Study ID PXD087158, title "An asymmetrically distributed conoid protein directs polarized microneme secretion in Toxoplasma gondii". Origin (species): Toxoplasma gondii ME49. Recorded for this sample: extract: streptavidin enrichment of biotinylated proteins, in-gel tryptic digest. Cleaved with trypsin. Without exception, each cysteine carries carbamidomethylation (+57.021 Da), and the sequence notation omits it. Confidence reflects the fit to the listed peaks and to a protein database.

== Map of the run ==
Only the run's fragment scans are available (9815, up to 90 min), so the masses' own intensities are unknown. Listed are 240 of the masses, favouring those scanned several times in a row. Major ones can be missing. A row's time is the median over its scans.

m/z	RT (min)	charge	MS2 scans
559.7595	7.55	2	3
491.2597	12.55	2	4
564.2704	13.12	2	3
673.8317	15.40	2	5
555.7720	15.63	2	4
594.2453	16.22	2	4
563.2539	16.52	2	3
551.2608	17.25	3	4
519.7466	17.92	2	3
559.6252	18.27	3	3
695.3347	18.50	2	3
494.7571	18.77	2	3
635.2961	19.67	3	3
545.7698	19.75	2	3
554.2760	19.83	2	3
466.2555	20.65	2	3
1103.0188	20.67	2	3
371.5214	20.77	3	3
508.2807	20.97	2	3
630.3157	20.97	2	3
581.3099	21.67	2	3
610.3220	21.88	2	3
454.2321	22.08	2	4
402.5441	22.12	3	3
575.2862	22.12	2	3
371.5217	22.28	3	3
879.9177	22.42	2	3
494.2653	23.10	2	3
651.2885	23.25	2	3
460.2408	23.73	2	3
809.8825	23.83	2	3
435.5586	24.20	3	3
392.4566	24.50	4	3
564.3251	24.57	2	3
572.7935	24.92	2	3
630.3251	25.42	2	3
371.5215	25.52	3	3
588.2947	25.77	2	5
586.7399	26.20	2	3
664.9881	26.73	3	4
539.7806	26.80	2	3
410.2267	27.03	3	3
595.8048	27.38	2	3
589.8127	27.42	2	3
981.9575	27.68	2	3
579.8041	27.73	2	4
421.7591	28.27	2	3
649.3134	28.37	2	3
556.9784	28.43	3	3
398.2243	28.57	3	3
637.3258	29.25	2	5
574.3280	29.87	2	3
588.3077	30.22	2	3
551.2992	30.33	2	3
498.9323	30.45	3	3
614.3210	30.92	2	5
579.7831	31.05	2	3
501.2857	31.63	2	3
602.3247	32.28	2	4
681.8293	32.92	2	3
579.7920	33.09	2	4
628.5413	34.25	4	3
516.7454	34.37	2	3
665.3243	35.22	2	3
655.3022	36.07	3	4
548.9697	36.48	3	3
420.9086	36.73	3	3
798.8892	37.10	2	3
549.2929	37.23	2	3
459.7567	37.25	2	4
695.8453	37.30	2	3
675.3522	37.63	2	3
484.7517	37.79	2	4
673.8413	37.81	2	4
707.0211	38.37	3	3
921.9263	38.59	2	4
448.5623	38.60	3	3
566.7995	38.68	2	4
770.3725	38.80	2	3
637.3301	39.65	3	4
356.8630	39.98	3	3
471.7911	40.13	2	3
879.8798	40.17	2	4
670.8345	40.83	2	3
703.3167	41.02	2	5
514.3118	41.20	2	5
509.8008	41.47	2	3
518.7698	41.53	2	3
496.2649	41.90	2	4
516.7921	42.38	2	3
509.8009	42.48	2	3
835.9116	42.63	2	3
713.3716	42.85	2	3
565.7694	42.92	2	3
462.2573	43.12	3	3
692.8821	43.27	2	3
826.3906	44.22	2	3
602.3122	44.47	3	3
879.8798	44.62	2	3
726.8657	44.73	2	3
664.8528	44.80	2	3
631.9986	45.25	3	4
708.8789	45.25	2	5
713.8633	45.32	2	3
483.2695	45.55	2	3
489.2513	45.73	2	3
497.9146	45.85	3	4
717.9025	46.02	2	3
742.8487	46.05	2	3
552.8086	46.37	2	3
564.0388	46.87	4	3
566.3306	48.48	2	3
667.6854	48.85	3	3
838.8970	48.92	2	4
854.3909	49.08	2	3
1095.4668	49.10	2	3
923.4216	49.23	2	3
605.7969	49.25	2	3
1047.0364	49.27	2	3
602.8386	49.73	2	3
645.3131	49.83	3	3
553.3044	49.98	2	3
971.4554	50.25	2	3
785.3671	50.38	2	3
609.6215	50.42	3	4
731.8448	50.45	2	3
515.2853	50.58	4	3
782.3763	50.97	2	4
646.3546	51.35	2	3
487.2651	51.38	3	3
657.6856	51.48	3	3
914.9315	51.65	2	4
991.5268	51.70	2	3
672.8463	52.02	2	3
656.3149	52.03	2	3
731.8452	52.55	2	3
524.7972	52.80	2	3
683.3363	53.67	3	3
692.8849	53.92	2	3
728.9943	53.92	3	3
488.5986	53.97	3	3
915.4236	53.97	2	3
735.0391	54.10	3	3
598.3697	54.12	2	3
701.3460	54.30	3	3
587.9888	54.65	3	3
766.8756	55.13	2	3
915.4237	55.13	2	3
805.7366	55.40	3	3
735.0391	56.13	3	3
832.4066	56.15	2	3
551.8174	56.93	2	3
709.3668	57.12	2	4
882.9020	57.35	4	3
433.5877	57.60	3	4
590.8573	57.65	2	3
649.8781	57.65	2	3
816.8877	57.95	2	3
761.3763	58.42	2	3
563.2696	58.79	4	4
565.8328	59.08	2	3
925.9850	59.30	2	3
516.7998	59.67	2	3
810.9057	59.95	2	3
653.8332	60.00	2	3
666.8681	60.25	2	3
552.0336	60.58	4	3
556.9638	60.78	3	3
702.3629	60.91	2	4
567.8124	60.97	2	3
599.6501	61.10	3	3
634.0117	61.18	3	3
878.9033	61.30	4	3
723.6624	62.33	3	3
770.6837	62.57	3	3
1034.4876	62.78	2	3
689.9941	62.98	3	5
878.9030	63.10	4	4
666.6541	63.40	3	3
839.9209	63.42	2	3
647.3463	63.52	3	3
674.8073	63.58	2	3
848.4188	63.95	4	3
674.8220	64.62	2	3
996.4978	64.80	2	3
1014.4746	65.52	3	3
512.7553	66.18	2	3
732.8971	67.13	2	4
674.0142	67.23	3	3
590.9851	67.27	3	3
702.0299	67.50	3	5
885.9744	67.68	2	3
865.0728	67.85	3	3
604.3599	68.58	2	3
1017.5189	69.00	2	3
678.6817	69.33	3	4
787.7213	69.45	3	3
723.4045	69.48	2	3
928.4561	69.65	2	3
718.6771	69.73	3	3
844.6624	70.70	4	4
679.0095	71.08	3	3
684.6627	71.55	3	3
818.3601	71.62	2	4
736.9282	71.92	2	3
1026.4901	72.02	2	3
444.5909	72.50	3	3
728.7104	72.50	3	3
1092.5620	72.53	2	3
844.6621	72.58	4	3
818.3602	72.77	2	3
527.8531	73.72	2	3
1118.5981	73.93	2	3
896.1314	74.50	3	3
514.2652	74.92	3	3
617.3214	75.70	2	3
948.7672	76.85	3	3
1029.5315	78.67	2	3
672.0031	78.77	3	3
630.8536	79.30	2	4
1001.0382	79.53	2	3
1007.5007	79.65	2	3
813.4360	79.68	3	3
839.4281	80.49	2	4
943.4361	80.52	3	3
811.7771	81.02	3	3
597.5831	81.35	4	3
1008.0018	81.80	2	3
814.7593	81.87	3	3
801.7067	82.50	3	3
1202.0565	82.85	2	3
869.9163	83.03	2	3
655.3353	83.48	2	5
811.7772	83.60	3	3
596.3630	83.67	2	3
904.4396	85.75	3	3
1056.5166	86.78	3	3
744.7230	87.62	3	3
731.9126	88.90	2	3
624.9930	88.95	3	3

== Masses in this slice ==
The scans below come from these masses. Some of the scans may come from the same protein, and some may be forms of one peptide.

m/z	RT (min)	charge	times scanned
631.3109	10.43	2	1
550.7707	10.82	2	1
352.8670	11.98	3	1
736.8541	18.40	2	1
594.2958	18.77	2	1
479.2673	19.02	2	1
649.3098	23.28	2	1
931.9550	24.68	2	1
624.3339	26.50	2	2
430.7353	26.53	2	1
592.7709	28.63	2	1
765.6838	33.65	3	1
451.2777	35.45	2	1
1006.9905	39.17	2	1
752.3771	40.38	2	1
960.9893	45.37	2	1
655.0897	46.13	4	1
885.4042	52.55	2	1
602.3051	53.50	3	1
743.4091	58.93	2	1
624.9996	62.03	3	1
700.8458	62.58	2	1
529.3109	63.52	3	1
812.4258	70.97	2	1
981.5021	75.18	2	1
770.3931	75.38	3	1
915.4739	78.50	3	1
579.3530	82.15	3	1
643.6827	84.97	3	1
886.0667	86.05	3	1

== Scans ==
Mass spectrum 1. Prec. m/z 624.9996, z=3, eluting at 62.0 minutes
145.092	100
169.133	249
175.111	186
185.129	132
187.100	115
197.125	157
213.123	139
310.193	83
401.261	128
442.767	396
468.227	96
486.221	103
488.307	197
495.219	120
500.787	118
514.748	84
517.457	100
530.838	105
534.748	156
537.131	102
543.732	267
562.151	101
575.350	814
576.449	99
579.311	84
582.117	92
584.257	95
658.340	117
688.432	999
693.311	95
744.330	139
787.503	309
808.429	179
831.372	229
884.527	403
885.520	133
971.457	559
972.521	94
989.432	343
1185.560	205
Ion assignments: 495.219 b10²⁺, 575.350 y5, 688.432 y6, 744.330 b7, 787.503 y7, 989.432 b10, 1185.560 b12
Ranked matches: {"TAGEHTFSASPVLSSLLR": "fairly high"}

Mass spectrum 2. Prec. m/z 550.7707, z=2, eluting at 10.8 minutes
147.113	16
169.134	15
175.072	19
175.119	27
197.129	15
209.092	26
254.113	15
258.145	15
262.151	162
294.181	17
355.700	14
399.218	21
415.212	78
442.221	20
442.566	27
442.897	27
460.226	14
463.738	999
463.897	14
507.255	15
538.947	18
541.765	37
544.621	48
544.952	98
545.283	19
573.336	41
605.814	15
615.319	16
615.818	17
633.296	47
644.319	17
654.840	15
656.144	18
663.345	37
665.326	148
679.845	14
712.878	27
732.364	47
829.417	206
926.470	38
Ion assignments: 169.134 PV-CO internal, 175.072 b2, 175.119 y1, 197.129 PV internal, 254.113 b3-H2O, 262.151 y2, 294.181 PPV internal, 415.212 y8²⁺, 463.738 y9²⁺, 507.255 y10²⁺, 541.765 parent-H2O²⁺, 633.296 y6, 732.364 y7, 829.417 y8, 926.470 y9
Ranked matches: {"SSPPVGAQDSR": "high"}

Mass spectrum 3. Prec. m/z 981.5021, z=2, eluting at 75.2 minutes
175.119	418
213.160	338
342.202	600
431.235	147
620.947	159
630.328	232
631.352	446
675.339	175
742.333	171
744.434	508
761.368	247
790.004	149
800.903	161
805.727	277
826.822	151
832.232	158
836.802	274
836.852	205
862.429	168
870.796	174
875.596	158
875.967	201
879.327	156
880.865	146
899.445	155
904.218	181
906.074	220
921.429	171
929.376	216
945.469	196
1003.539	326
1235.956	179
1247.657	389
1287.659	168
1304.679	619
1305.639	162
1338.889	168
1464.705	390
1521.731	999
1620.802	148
Ion assignments: 175.119 y1, 213.160 b2, 342.202 b3, 431.235 y4, 631.352 y6, 744.434 y7, 761.368 y14²⁺, 1003.539 y9, 1247.657 y11, 1287.659 y12-NH3, 1304.679 y12, 1464.705 y13, 1521.731 y14, 1620.802 y15
Ranked matches: {"VLEVGCGPFCVLSINAAR": "high"}

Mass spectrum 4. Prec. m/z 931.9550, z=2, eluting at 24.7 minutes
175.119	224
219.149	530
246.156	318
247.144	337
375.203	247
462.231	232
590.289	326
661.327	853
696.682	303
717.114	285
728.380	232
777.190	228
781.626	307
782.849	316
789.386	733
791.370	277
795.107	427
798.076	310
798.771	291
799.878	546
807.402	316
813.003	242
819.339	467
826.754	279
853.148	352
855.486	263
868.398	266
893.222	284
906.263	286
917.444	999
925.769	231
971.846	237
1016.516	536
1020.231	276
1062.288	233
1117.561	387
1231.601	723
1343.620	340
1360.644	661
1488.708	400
Ion assignments: 175.119 y1, 219.149 a2, 246.156 y2, 247.144 b2, 375.203 b3, 462.231 y4, 590.289 y5, 661.327 y6, 789.386 y7, 799.878 y14-H2O²⁺, 917.444 y8, 1016.516 y9, 1117.561 y10, 1231.601 y11, 1343.620 y12-NH3, 1360.644 y12, 1488.708 y13
Ranked matches: {"FVQQENTVQQAQTDAR": "high"}

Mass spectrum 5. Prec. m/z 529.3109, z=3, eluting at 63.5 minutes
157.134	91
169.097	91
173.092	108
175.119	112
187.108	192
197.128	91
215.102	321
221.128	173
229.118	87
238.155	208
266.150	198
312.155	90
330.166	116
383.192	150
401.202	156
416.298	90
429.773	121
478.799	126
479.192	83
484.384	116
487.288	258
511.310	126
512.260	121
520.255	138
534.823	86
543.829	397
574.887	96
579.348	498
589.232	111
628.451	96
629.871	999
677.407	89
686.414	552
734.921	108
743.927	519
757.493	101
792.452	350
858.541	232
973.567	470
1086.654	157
Ion assignments: 173.092 TA internal, 175.119 y1, 187.108 a2, 215.102 b2, 229.118 DL internal, 312.155 DLT-H2O internal, 330.166 DLT internal, 401.202 DLTA internal, 416.298 y3, 429.773 y7²⁺, 487.288 y8²⁺, 534.823 y9-H2O²⁺, 543.829 y9²⁺, 579.348 y10²⁺, 628.451 y5, 629.871 y11²⁺, 677.407 y12-H2O²⁺, 686.414 y12²⁺, 734.921 y13-H2O²⁺, 743.927 y13²⁺, 757.493 y6, 858.541 y7, 973.567 y8, 1086.654 y9
Ranked matches: {"VDLTAIDTEVLLKR": "high"}

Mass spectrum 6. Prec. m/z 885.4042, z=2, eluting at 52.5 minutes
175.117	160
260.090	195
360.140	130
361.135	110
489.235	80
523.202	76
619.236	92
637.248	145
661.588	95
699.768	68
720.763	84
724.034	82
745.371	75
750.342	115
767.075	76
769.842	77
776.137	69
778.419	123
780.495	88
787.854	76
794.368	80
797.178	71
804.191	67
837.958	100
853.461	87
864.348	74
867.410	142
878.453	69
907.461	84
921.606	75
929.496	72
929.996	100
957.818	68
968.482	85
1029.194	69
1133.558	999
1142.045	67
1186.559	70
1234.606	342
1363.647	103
Ion assignments: 175.117 y1, 260.090 b3, 619.236 b6-H2O, 637.248 b6, 778.419 y7, 907.461 y8, 1133.558 y10, 1234.606 y11, 1363.647 y12
Ranked matches: {"SGDFETPEEAAFSVQR": "fairly high"}

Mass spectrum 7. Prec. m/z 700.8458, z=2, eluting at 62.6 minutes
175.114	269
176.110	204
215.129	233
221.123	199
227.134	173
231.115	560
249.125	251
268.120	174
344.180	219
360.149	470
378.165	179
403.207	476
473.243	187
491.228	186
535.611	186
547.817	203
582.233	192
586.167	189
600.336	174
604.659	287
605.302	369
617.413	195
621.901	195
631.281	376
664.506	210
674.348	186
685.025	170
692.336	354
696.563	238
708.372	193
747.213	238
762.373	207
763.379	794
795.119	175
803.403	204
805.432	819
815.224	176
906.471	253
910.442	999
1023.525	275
Ion assignments: 231.115 b2-H2O, 249.125 b2, 344.180 TEL internal, 378.165 b3, 473.243 b4-H2O, 491.228 y4-NH3, 605.302 y5, 692.336 y6, 763.379 y7, 910.442 y8, 1023.525 y9
Ranked matches: {"FTELFASPEFGR": "high"}

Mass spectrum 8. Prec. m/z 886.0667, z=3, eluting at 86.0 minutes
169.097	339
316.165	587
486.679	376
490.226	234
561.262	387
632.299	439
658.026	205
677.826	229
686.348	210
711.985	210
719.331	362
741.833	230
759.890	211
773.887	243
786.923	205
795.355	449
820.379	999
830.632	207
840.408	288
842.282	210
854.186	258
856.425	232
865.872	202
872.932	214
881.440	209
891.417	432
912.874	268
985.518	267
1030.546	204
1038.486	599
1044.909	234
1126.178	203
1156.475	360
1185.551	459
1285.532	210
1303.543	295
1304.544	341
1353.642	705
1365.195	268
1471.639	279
Ion assignments: 169.097 PA internal, 316.165 AFP internal, 490.226 y4, 561.262 y5, 632.299 y6, 719.331 y7, 820.379 y8, 891.417 y9, 1038.486 y10, 1156.475 b13, 1185.551 y11, 1285.532 b14-H2O, 1303.543 b14, 1304.544 b14 13C, 1353.642 y13, 1471.639 b16
Ranked matches: {"GSGAGDEADDPLAFPAFFATSAAGEER": "fairly high"}

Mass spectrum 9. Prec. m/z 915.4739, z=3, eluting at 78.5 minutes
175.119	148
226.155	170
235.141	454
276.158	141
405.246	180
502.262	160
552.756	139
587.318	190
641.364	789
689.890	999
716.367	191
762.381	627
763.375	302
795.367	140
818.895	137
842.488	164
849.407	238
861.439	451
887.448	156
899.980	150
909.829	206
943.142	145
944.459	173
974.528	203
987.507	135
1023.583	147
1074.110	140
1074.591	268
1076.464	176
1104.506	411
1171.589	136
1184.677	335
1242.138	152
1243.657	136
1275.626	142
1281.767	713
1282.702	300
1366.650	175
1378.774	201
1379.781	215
Ion assignments: 175.119 y1, 226.155 PK internal, 235.141 a2, 502.262 y4, 587.318 PKFDV internal, 641.364 y11²⁺, 689.890 y12²⁺, 716.367 PKFDVE internal, 762.381 y6, 861.439 y7, 974.528 y8, 1184.677 y10, 1366.650 b11, 1378.774 y12, 1379.781 y12 13C
Ranked matches: {"YVPKFDVELDCPPPIIVPYPETR": "fairly high"}

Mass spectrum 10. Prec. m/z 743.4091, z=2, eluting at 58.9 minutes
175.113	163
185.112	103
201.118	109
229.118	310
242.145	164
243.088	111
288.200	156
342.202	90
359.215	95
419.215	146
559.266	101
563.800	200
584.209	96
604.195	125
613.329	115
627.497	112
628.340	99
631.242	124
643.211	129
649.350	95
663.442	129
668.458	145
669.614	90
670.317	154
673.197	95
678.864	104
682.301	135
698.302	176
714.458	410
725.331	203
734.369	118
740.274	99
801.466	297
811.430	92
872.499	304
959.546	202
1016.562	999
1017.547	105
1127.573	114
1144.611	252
Ion assignments: 229.118 b2, 288.200 y2, 342.202 b3, 563.800 y11-H2O²⁺, 801.466 y7, 872.499 y8, 959.546 y9, 1016.562 y10, 1127.573 y11-NH3, 1144.611 y11
Ranked matches: {"IDLQGSASPVVMLR": "high"}

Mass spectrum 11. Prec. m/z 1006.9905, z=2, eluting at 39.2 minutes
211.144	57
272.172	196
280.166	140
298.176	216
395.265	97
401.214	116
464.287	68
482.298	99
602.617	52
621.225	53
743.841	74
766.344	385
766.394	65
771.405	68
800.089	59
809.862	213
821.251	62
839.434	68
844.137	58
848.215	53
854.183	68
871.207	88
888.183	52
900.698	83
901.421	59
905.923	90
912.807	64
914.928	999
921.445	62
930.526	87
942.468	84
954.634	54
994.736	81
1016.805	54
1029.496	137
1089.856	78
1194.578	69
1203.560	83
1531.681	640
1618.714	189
Ion assignments: 211.144 PL internal, 272.172 y2, 280.166 PLS-H2O internal, 298.176 PLS internal, 395.265 b4, 401.214 y3, 464.287 b5-H2O, 482.298 b5, 766.344 y15²⁺, 771.405 y7, 809.862 y16²⁺, 905.923 y18-H2O²⁺, 914.928 y18²⁺, 942.468 y9, 1029.496 y10, 1203.560 y12, 1531.681 y15, 1618.714 y16
Ranked matches: {"LAPLSPCASSSGNAEAVEPR": "fairly high"}

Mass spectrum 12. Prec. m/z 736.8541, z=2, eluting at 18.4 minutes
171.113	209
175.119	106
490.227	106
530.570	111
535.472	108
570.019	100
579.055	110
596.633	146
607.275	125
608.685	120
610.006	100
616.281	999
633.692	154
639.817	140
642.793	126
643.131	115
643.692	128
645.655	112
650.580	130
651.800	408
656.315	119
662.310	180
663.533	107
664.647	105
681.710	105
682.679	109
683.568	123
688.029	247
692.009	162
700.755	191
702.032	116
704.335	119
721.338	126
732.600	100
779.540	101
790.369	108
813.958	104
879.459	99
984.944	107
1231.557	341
Ion assignments: 171.113 b2, 175.119 y1, 490.227 y4, 607.275 y11-H2O²⁺, 616.281 y11²⁺, 642.793 y12-H2O²⁺, 651.800 y12²⁺, 662.310 y6, 790.369 y7, 1231.557 y11
Ranked matches: {"GIAPSEQQTAAEDR": "fairly high"}

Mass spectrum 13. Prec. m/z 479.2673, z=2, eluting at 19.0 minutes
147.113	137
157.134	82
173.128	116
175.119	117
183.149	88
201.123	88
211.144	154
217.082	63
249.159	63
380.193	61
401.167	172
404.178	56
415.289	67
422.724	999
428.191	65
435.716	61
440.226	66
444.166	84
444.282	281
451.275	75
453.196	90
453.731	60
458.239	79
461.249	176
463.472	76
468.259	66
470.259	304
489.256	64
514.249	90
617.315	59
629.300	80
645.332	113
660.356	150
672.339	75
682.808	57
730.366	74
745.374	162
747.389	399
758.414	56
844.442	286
Ion assignments: 147.113 y1, 173.128 TV-CO internal, 183.149 a2, 201.123 TV internal, 211.144 b2, 217.082 TD internal, 401.167 PSTD internal, 422.724 y8²⁺, 444.282 y4, 470.259 parent-H2O²⁺, 514.249 b5, 660.356 y6, 730.366 y7-NH3, 747.389 y7, 844.442 y8
Ranked matches: {"LPSTDPTVK": "high"}

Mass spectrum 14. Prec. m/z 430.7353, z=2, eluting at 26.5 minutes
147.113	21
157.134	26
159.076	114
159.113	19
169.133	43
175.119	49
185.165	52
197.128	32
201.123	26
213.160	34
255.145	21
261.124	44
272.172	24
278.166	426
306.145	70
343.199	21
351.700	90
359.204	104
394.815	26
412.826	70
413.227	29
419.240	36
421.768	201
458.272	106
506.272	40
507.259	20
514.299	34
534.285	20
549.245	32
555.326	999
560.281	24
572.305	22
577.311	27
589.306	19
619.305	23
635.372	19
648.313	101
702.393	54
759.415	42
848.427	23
Ion assignments: 159.076 b2, 169.133 PV-CO internal, 175.119 y1, 197.128 PV internal, 255.145 y2-NH3, 272.172 y2, 278.166 y5²⁺, 306.145 b3, 351.700 y6²⁺, 359.204 y3, 458.272 y4, 555.326 y5, 702.393 y6, 759.415 y7
Ranked matches: {"TGFPVSPR": "high"}

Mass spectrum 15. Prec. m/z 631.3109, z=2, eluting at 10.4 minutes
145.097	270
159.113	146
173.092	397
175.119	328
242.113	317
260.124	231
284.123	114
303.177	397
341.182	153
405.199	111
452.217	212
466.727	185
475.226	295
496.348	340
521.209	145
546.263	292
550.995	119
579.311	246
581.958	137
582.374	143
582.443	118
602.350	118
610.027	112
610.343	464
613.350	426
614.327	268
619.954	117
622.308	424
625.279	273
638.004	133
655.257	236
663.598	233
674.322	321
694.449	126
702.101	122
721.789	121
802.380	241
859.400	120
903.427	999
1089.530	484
Ion assignments: 145.097 a2, 173.092 b2, 175.119 y1, 242.113 b3-H2O, 260.124 b3, 303.177 y2, 341.182 b4-H2O, 452.217 y8²⁺, 475.226 y4, 546.263 y5, 622.308 parent-H2O²⁺, 674.322 y6, 802.380 y7, 903.427 y8, 1089.530 y10
Ranked matches: {"TASVTQQAGDQR": "high"}

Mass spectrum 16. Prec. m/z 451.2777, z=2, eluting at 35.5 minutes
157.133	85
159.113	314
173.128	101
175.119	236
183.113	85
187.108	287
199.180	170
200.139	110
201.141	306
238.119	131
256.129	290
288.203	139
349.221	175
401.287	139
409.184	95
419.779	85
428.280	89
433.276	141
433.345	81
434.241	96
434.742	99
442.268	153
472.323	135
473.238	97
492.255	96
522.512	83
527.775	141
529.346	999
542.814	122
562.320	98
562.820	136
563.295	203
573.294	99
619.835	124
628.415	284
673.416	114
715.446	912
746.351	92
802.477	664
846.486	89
Ion assignments: 159.113 a2, 175.119 y1, 187.108 b2, 256.129 b3-H2O, 288.203 y2, 349.221 y7-H2O²⁺, 401.287 y3, 442.268 parent-H2O²⁺, 472.323 y4, 529.346 y5, 628.415 y6, 715.446 y7, 802.477 y8
Ranked matches: {"VSSVGALLR": "high"}

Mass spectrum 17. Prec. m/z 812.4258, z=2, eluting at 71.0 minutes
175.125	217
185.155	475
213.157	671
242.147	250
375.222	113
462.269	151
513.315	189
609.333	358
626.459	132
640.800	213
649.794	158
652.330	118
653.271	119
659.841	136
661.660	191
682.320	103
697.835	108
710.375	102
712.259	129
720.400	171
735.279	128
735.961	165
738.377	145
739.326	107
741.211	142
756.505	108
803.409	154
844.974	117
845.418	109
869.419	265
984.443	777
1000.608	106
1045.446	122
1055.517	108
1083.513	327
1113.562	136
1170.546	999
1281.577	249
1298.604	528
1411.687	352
Ion assignments: 213.157 b2, 462.269 y4, 609.333 y5, 640.800 y11-H2O²⁺, 697.835 y12-NH3²⁺, 738.377 y6, 803.409 parent-H2O²⁺, 869.419 y7, 984.443 y8, 1083.513 y9, 1170.546 y10, 1281.577 y11-NH3, 1298.604 y11, 1411.687 y12
Ranked matches: {"VLLQSVDMEFSSLR": "high"}

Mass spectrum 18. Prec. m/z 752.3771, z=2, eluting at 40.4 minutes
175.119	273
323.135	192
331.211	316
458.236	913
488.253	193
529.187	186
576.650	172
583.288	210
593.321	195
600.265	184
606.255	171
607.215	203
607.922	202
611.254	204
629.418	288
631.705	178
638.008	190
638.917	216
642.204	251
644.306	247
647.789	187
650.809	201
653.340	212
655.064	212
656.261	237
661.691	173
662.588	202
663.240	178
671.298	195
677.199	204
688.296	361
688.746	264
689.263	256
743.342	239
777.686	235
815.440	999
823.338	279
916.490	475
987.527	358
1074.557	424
Ion assignments: 175.119 y1, 458.236 y4, 671.298 b8-H2O, 815.440 y7, 916.490 y8, 987.527 y9, 1074.557 y10
Ranked matches: {"EAASASATPFIPEGR": "fairly high"}

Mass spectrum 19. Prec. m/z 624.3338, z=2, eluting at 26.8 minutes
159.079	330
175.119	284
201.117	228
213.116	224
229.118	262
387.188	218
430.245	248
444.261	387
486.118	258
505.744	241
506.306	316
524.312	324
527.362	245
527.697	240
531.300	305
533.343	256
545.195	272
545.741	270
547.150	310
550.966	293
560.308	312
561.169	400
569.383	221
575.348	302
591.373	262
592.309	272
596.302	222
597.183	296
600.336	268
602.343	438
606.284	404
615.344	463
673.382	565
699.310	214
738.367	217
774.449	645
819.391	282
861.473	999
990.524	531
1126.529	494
Ion assignments: 159.079 b2, 175.119 y1, 387.188 b4, 774.449 y8, 861.473 y9, 990.524 y10
Ranked matches: {"SAVESTAASGIVR": "fairly high"}

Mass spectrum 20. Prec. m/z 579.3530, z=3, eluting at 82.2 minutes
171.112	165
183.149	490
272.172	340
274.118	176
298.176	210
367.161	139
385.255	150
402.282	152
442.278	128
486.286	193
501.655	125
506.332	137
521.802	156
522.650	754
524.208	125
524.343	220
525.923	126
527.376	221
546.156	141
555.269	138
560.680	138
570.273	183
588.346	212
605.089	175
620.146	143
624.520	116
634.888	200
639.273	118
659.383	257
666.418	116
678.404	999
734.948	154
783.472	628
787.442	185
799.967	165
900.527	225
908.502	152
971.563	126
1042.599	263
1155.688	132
Ion assignments: 171.112 b2, 298.176 PLS internal, 385.255 y3-NH3, 402.282 y3, 486.286 y9²⁺, 521.802 y10²⁺, 522.650 y15³⁺, 524.343 PLSIL internal, 588.346 y5, 634.888 y12²⁺, 659.383 y6, 678.404 y13²⁺, 734.948 y14²⁺, 783.472 y15²⁺, 787.442 y7, 900.527 y8, 971.563 y9, 1042.599 y10, 1155.688 y11
Ranked matches: {"GLPLSILAALQAADKVR": "high"}

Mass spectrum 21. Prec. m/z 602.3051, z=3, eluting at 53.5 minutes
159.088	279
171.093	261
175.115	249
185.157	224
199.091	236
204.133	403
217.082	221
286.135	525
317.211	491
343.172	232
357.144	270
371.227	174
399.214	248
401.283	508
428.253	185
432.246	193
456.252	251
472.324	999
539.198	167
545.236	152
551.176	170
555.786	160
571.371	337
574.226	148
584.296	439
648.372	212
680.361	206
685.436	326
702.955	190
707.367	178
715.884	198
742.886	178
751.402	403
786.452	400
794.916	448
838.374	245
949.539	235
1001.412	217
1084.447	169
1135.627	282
Ion assignments: 217.082 b2, 357.144 b4-H2O, 401.283 y3, 472.324 y4, 680.361 y11²⁺, 685.436 y6, 707.367 y12-NH3²⁺, 715.884 y12²⁺, 742.886 y13-NH3²⁺, 751.402 y13²⁺, 794.916 y14²⁺, 949.539 y8, 1001.412 b9-H2O, 1135.627 y9
Ranked matches: {"ESSAASHWYTNVALLR": "high"}

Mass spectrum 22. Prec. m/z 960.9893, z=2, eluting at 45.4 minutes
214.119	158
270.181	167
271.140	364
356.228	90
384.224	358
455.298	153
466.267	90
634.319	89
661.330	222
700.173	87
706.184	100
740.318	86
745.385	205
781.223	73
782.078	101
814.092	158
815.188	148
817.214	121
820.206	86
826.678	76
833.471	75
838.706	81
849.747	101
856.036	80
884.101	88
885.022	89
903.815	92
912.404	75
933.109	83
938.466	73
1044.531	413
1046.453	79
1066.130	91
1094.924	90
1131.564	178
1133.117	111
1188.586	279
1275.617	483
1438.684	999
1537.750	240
Ion assignments: 214.119 b2, 270.181 VGL internal, 271.140 b3, 356.228 a4, 384.224 b4, 466.267 b5-NH3, 745.385 y7, 1044.531 y10, 1131.564 y11, 1188.586 y12, 1275.617 y13, 1438.684 y14, 1537.750 y15
Ranked matches: {"NVGLVYSGSPTTPEVASSR": "high"}

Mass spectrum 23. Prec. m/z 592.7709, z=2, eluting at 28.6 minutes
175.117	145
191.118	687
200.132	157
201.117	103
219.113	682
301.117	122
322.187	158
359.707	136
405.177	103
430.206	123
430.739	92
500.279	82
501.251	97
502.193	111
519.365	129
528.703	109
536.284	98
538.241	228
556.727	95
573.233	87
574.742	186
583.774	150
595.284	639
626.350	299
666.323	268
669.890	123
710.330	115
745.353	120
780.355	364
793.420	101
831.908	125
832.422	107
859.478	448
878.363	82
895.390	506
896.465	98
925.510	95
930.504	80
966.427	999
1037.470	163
Ion assignments: 175.117 y1, 191.118 a2, 219.113 b2, 301.117 ADN internal, 322.187 y2, 405.177 b4, 502.193 b5-NH3, 573.233 b6-NH3, 595.284 y5, 666.323 y6, 780.355 y7, 878.363 y8-NH3, 895.390 y8, 966.427 y9, 1037.470 y10
Ranked matches: {"FAADNAGSEFR": "high"}

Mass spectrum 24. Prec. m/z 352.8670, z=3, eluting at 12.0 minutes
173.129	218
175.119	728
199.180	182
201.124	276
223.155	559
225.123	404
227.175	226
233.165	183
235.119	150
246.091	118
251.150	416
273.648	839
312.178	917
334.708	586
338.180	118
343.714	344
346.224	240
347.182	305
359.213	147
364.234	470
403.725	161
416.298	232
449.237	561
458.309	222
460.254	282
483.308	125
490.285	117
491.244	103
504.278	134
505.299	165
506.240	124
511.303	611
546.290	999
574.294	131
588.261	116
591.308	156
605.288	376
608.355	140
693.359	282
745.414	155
Ion assignments: 175.119 y1, 199.180 IL-CO internal, 223.155 a2, 225.123 y3²⁺, 227.175 IL internal, 235.119 PH internal, 251.150 b2, 273.648 y4²⁺, 312.178 y2, 346.224 b3-H2O, 347.182 y5²⁺, 364.234 b3, 403.725 y6²⁺, 449.237 y3, 483.308 a4, 511.303 b4, 546.290 y4, 608.355 b5, 693.359 y5, 745.414 b6
Ranked matches: {"HILFPHHR": "high"}

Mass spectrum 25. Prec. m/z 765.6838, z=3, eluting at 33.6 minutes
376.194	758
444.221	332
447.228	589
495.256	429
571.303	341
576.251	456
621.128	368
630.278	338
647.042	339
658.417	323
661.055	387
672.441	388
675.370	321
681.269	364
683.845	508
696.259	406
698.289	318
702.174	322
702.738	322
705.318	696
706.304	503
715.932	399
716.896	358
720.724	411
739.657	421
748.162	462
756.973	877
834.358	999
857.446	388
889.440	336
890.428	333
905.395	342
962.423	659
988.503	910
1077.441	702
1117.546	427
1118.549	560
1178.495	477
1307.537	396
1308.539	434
Ion assignments: 376.194 y4, 447.228 y5, 705.318 y7, 834.358 y8, 889.440 b8, 905.395 y9, 962.423 y10, 988.503 b9, 1077.441 y11, 1117.546 b10, 1118.549 b10 13C, 1178.495 y12, 1307.537 y13, 1308.539 y13 13C
Ranked matches: {"ARPVFTCGVETDGAEEEASGGR": "fairly high"}

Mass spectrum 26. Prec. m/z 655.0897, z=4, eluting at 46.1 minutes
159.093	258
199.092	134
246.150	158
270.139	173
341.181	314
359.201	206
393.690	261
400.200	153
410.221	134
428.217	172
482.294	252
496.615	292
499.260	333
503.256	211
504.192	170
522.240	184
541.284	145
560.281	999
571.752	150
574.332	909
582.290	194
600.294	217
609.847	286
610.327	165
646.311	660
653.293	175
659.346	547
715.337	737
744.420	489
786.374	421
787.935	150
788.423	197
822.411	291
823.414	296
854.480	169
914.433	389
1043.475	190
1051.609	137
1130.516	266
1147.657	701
Ion assignments: 341.181 PTAA internal, 393.690 b8²⁺, 496.615 y14³⁺, 499.260 b5, 522.240 b10²⁺, 541.284 y4, 574.332 y10²⁺, 609.847 y11²⁺, 715.337 b7, 744.420 y14²⁺, 786.374 b8, 787.935 y15²⁺, 854.480 y7, 914.433 b9, 1043.475 b10, 1130.516 b11, 1147.657 y10
Ranked matches: {"RGDAVTDAQESPTAAPPVSLLTQHR": "fairly high"}

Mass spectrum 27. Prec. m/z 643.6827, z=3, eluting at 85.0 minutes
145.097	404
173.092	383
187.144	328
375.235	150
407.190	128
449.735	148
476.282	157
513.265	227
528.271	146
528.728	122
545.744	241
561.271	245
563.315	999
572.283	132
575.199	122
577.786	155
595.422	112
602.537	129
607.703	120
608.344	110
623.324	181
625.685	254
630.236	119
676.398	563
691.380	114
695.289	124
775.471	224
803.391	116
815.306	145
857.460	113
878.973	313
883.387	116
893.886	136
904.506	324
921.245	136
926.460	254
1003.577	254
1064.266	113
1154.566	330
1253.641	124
Ion assignments: 145.097 a2, 173.092 b2, 375.235 y3, 407.190 b8²⁺, 476.282 y4, 513.265 b10²⁺, 563.315 y5, 577.786 b11²⁺, 676.398 y6, 775.471 y7, 878.973 y16²⁺, 904.506 y8, 926.460 b9, 1003.577 y9, 1154.566 b11, 1253.641 b12
Ranked matches: {"TAESSLHSIVEVLSTLSR": "high"}

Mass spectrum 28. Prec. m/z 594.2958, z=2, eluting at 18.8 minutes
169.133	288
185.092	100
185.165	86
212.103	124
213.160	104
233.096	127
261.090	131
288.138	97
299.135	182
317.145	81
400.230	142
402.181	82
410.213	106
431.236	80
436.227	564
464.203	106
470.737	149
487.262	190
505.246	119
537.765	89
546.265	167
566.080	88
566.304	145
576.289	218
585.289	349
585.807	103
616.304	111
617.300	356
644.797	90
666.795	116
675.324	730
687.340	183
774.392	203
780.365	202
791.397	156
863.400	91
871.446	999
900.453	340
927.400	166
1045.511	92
Ion assignments: 185.092 SP internal, 212.103 b3-H2O, 288.138 VGM internal, 299.135 b4-H2O, 317.145 b4, 400.230 y3, 436.227 y8²⁺, 470.737 y9-H2O²⁺, 487.262 y4, 585.289 parent-H2O²⁺, 675.324 y6, 774.392 y7, 871.446 y8, 1045.511 y10
Ranked matches: {"AASSPVGMSPQR": "high"}

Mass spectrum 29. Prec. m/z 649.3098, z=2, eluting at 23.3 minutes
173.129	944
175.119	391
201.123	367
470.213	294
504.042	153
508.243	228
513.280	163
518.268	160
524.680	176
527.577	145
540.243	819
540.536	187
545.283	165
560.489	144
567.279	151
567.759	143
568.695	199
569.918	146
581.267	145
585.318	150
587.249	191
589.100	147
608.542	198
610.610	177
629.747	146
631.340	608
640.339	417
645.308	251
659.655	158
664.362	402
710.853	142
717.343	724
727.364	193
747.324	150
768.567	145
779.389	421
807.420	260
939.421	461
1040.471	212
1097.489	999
Ion assignments: 173.129 a2, 175.119 y1, 201.123 b2, 470.213 y8²⁺, 540.243 y10-H2O²⁺, 664.362 y6, 779.389 y7, 939.421 y8, 1040.471 y9, 1097.489 y10
Ranked matches: {"SLGTCDSSLTTR": "high"}

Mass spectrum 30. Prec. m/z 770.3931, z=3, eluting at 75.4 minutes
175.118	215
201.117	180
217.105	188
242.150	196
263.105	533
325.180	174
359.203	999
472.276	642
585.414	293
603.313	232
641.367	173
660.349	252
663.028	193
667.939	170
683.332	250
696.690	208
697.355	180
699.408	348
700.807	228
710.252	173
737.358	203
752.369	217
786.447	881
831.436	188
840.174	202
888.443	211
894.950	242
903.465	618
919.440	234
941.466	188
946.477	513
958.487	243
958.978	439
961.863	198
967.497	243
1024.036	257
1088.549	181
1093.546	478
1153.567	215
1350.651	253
Ion assignments: 175.118 y1, 242.150 IQ internal, 263.105 b2, 359.203 y3, 603.313 b5, 699.408 y6, 786.447 y7, 894.950 y15-NH3²⁺, 903.465 y15²⁺, 919.440 b15²⁺, 946.477 y8, 958.487 y16-H2O²⁺, 958.978 y16-NH3²⁺, 967.497 y16²⁺, 1024.036 y17²⁺, 1088.549 b9, 1093.546 y9, 1350.651 y11
Ranked matches: {"FDIQVDKIEQFCSNLLPSR": "high"}

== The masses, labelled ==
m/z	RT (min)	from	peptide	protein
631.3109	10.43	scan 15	TASVTQQAGDQR	Uncharacterized protein (S8F060)
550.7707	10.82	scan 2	SSPPVGAQDSR	Uncharacterized protein (S8F060)
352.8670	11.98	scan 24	HILFPHHR	Uncharacterized protein (S8F060)
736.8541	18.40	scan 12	GIAPSEQQTAAEDR	Uncharacterized protein (S8F2H4)
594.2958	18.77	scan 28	AASSPVGMSPQR	Uncharacterized protein (S8F060)
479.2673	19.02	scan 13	LPSTDPTVK	Phosphofructokinase domain-containing protein (S8F3K1)
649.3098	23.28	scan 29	SLGTCDSSLTTR	AP2XI4
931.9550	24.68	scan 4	FVQQENTVQQAQTDAR	ALV12
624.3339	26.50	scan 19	SAVESTAASGIVR	Phosphofructokinase domain-containing protein (S8F3K1)
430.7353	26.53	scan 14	TGFPVSPR	Uncharacterized protein (S8F060)
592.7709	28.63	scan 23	FAADNAGSEFR	Uncharacterized protein (S8F060)
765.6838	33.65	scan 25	ARPVFTCGVETDGAEEEASGGR	Uncharacterized protein (S8F060)
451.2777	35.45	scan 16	VSSVGALLR	AP2XI4
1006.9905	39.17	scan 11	LAPLSPCASSSGNAEAVEPR	Uncharacterized protein (S8F060)
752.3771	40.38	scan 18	EAASASATPFIPEGR	AP2XI4
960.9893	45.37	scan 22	NVGLVYSGSPTTPEVASSR	Uncharacterized protein (S8F2H4)
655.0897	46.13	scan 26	RGDAVTDAQESPTAAPPVSLLTQHR	Uncharacterized protein (S8F060)
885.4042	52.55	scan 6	SGDFETPEEAAFSVQR	AP2XI4
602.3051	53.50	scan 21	ESSAASHWYTNVALLR	Uncharacterized protein (S8F060)
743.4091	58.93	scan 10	IDLQGSASPVVMLR	Phosphofructokinase domain-containing protein (S8F3K1)
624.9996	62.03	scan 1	TAGEHTFSASPVLSSLLR	Uncharacterized protein (S8F2H4)
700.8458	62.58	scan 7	FTELFASPEFGR	Phosphofructokinase domain-containing protein (S8F3K1)
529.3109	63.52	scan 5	VDLTAIDTEVLLKR	Phosphofructokinase domain-containing protein (S8F3K1)
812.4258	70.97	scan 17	VLLQSVDMEFSSLR	Uncharacterized protein (S8F060)
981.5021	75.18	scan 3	VLEVGCGPFCVLSINAAR	Uncharacterized protein (S8F060)
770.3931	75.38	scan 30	FDIQVDKIEQFCSNLLPSR	RPS15A
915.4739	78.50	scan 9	YVPKFDVELDCPPPIIVPYPETR	ALV12
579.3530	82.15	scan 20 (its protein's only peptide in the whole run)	GLPLSILAALQAADKVR	Tetratricopeptide repeat-containing protein (S8EUH9) (rests on one peptide)
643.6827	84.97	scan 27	TAESSLHSIVEVLSTLSR	Phosphofructokinase domain-containing protein (S8F3K1)
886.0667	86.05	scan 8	GSGAGDEADDPLAFPAFFATSAAGEER	Uncharacterized protein (S8F060)

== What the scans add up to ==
- Scans 1, 12 and 22: 3 peptides of Uncharacterized protein (TGME49_206380, S8F2H4). These scans cover residues 255-268, 1288-1305 and 1694-1712 of its 2462 residues.
- Scans 2, 3, 8, 11, 14, 15, 17, 21, 23, 24, 25, 26 and 28: 13 peptides of Uncharacterized protein (TGME49_212140, S8F060). These scans cover residues 118-125, 185-195, 298-333, 401-412, 625-646, 996-1013, 1060-1079, 1215-1222, 1234-1247, 1305-1320 and 1500-1538 of its 1771 residues.
- Scans 4 and 9: 2 peptides of Alveolin domain containing intermediate filament IMC10 (ALV12, A0A125YHT9). These scans cover residues 194-216 and 530-545 of its 560 residues.
- Scans 5, 7, 10, 13, 19 and 27: 6 peptides of Phosphofructokinase domain-containing protein (TGME49_281400, S8F3K1). These scans cover residues 1524-1535, 2461-2473, 2478-2491, 2987-3000, 3249-3257 and 3283-3300 of its 3562 residues.
- Scans 6, 16, 18 and 29: 4 peptides of AP2 domain transcription factor AP2XI-4 (AP2XI4, A0A125YUE1). These scans cover residues 260-275, 417-428, 781-795 and 2151-2159 of its 3236 residues.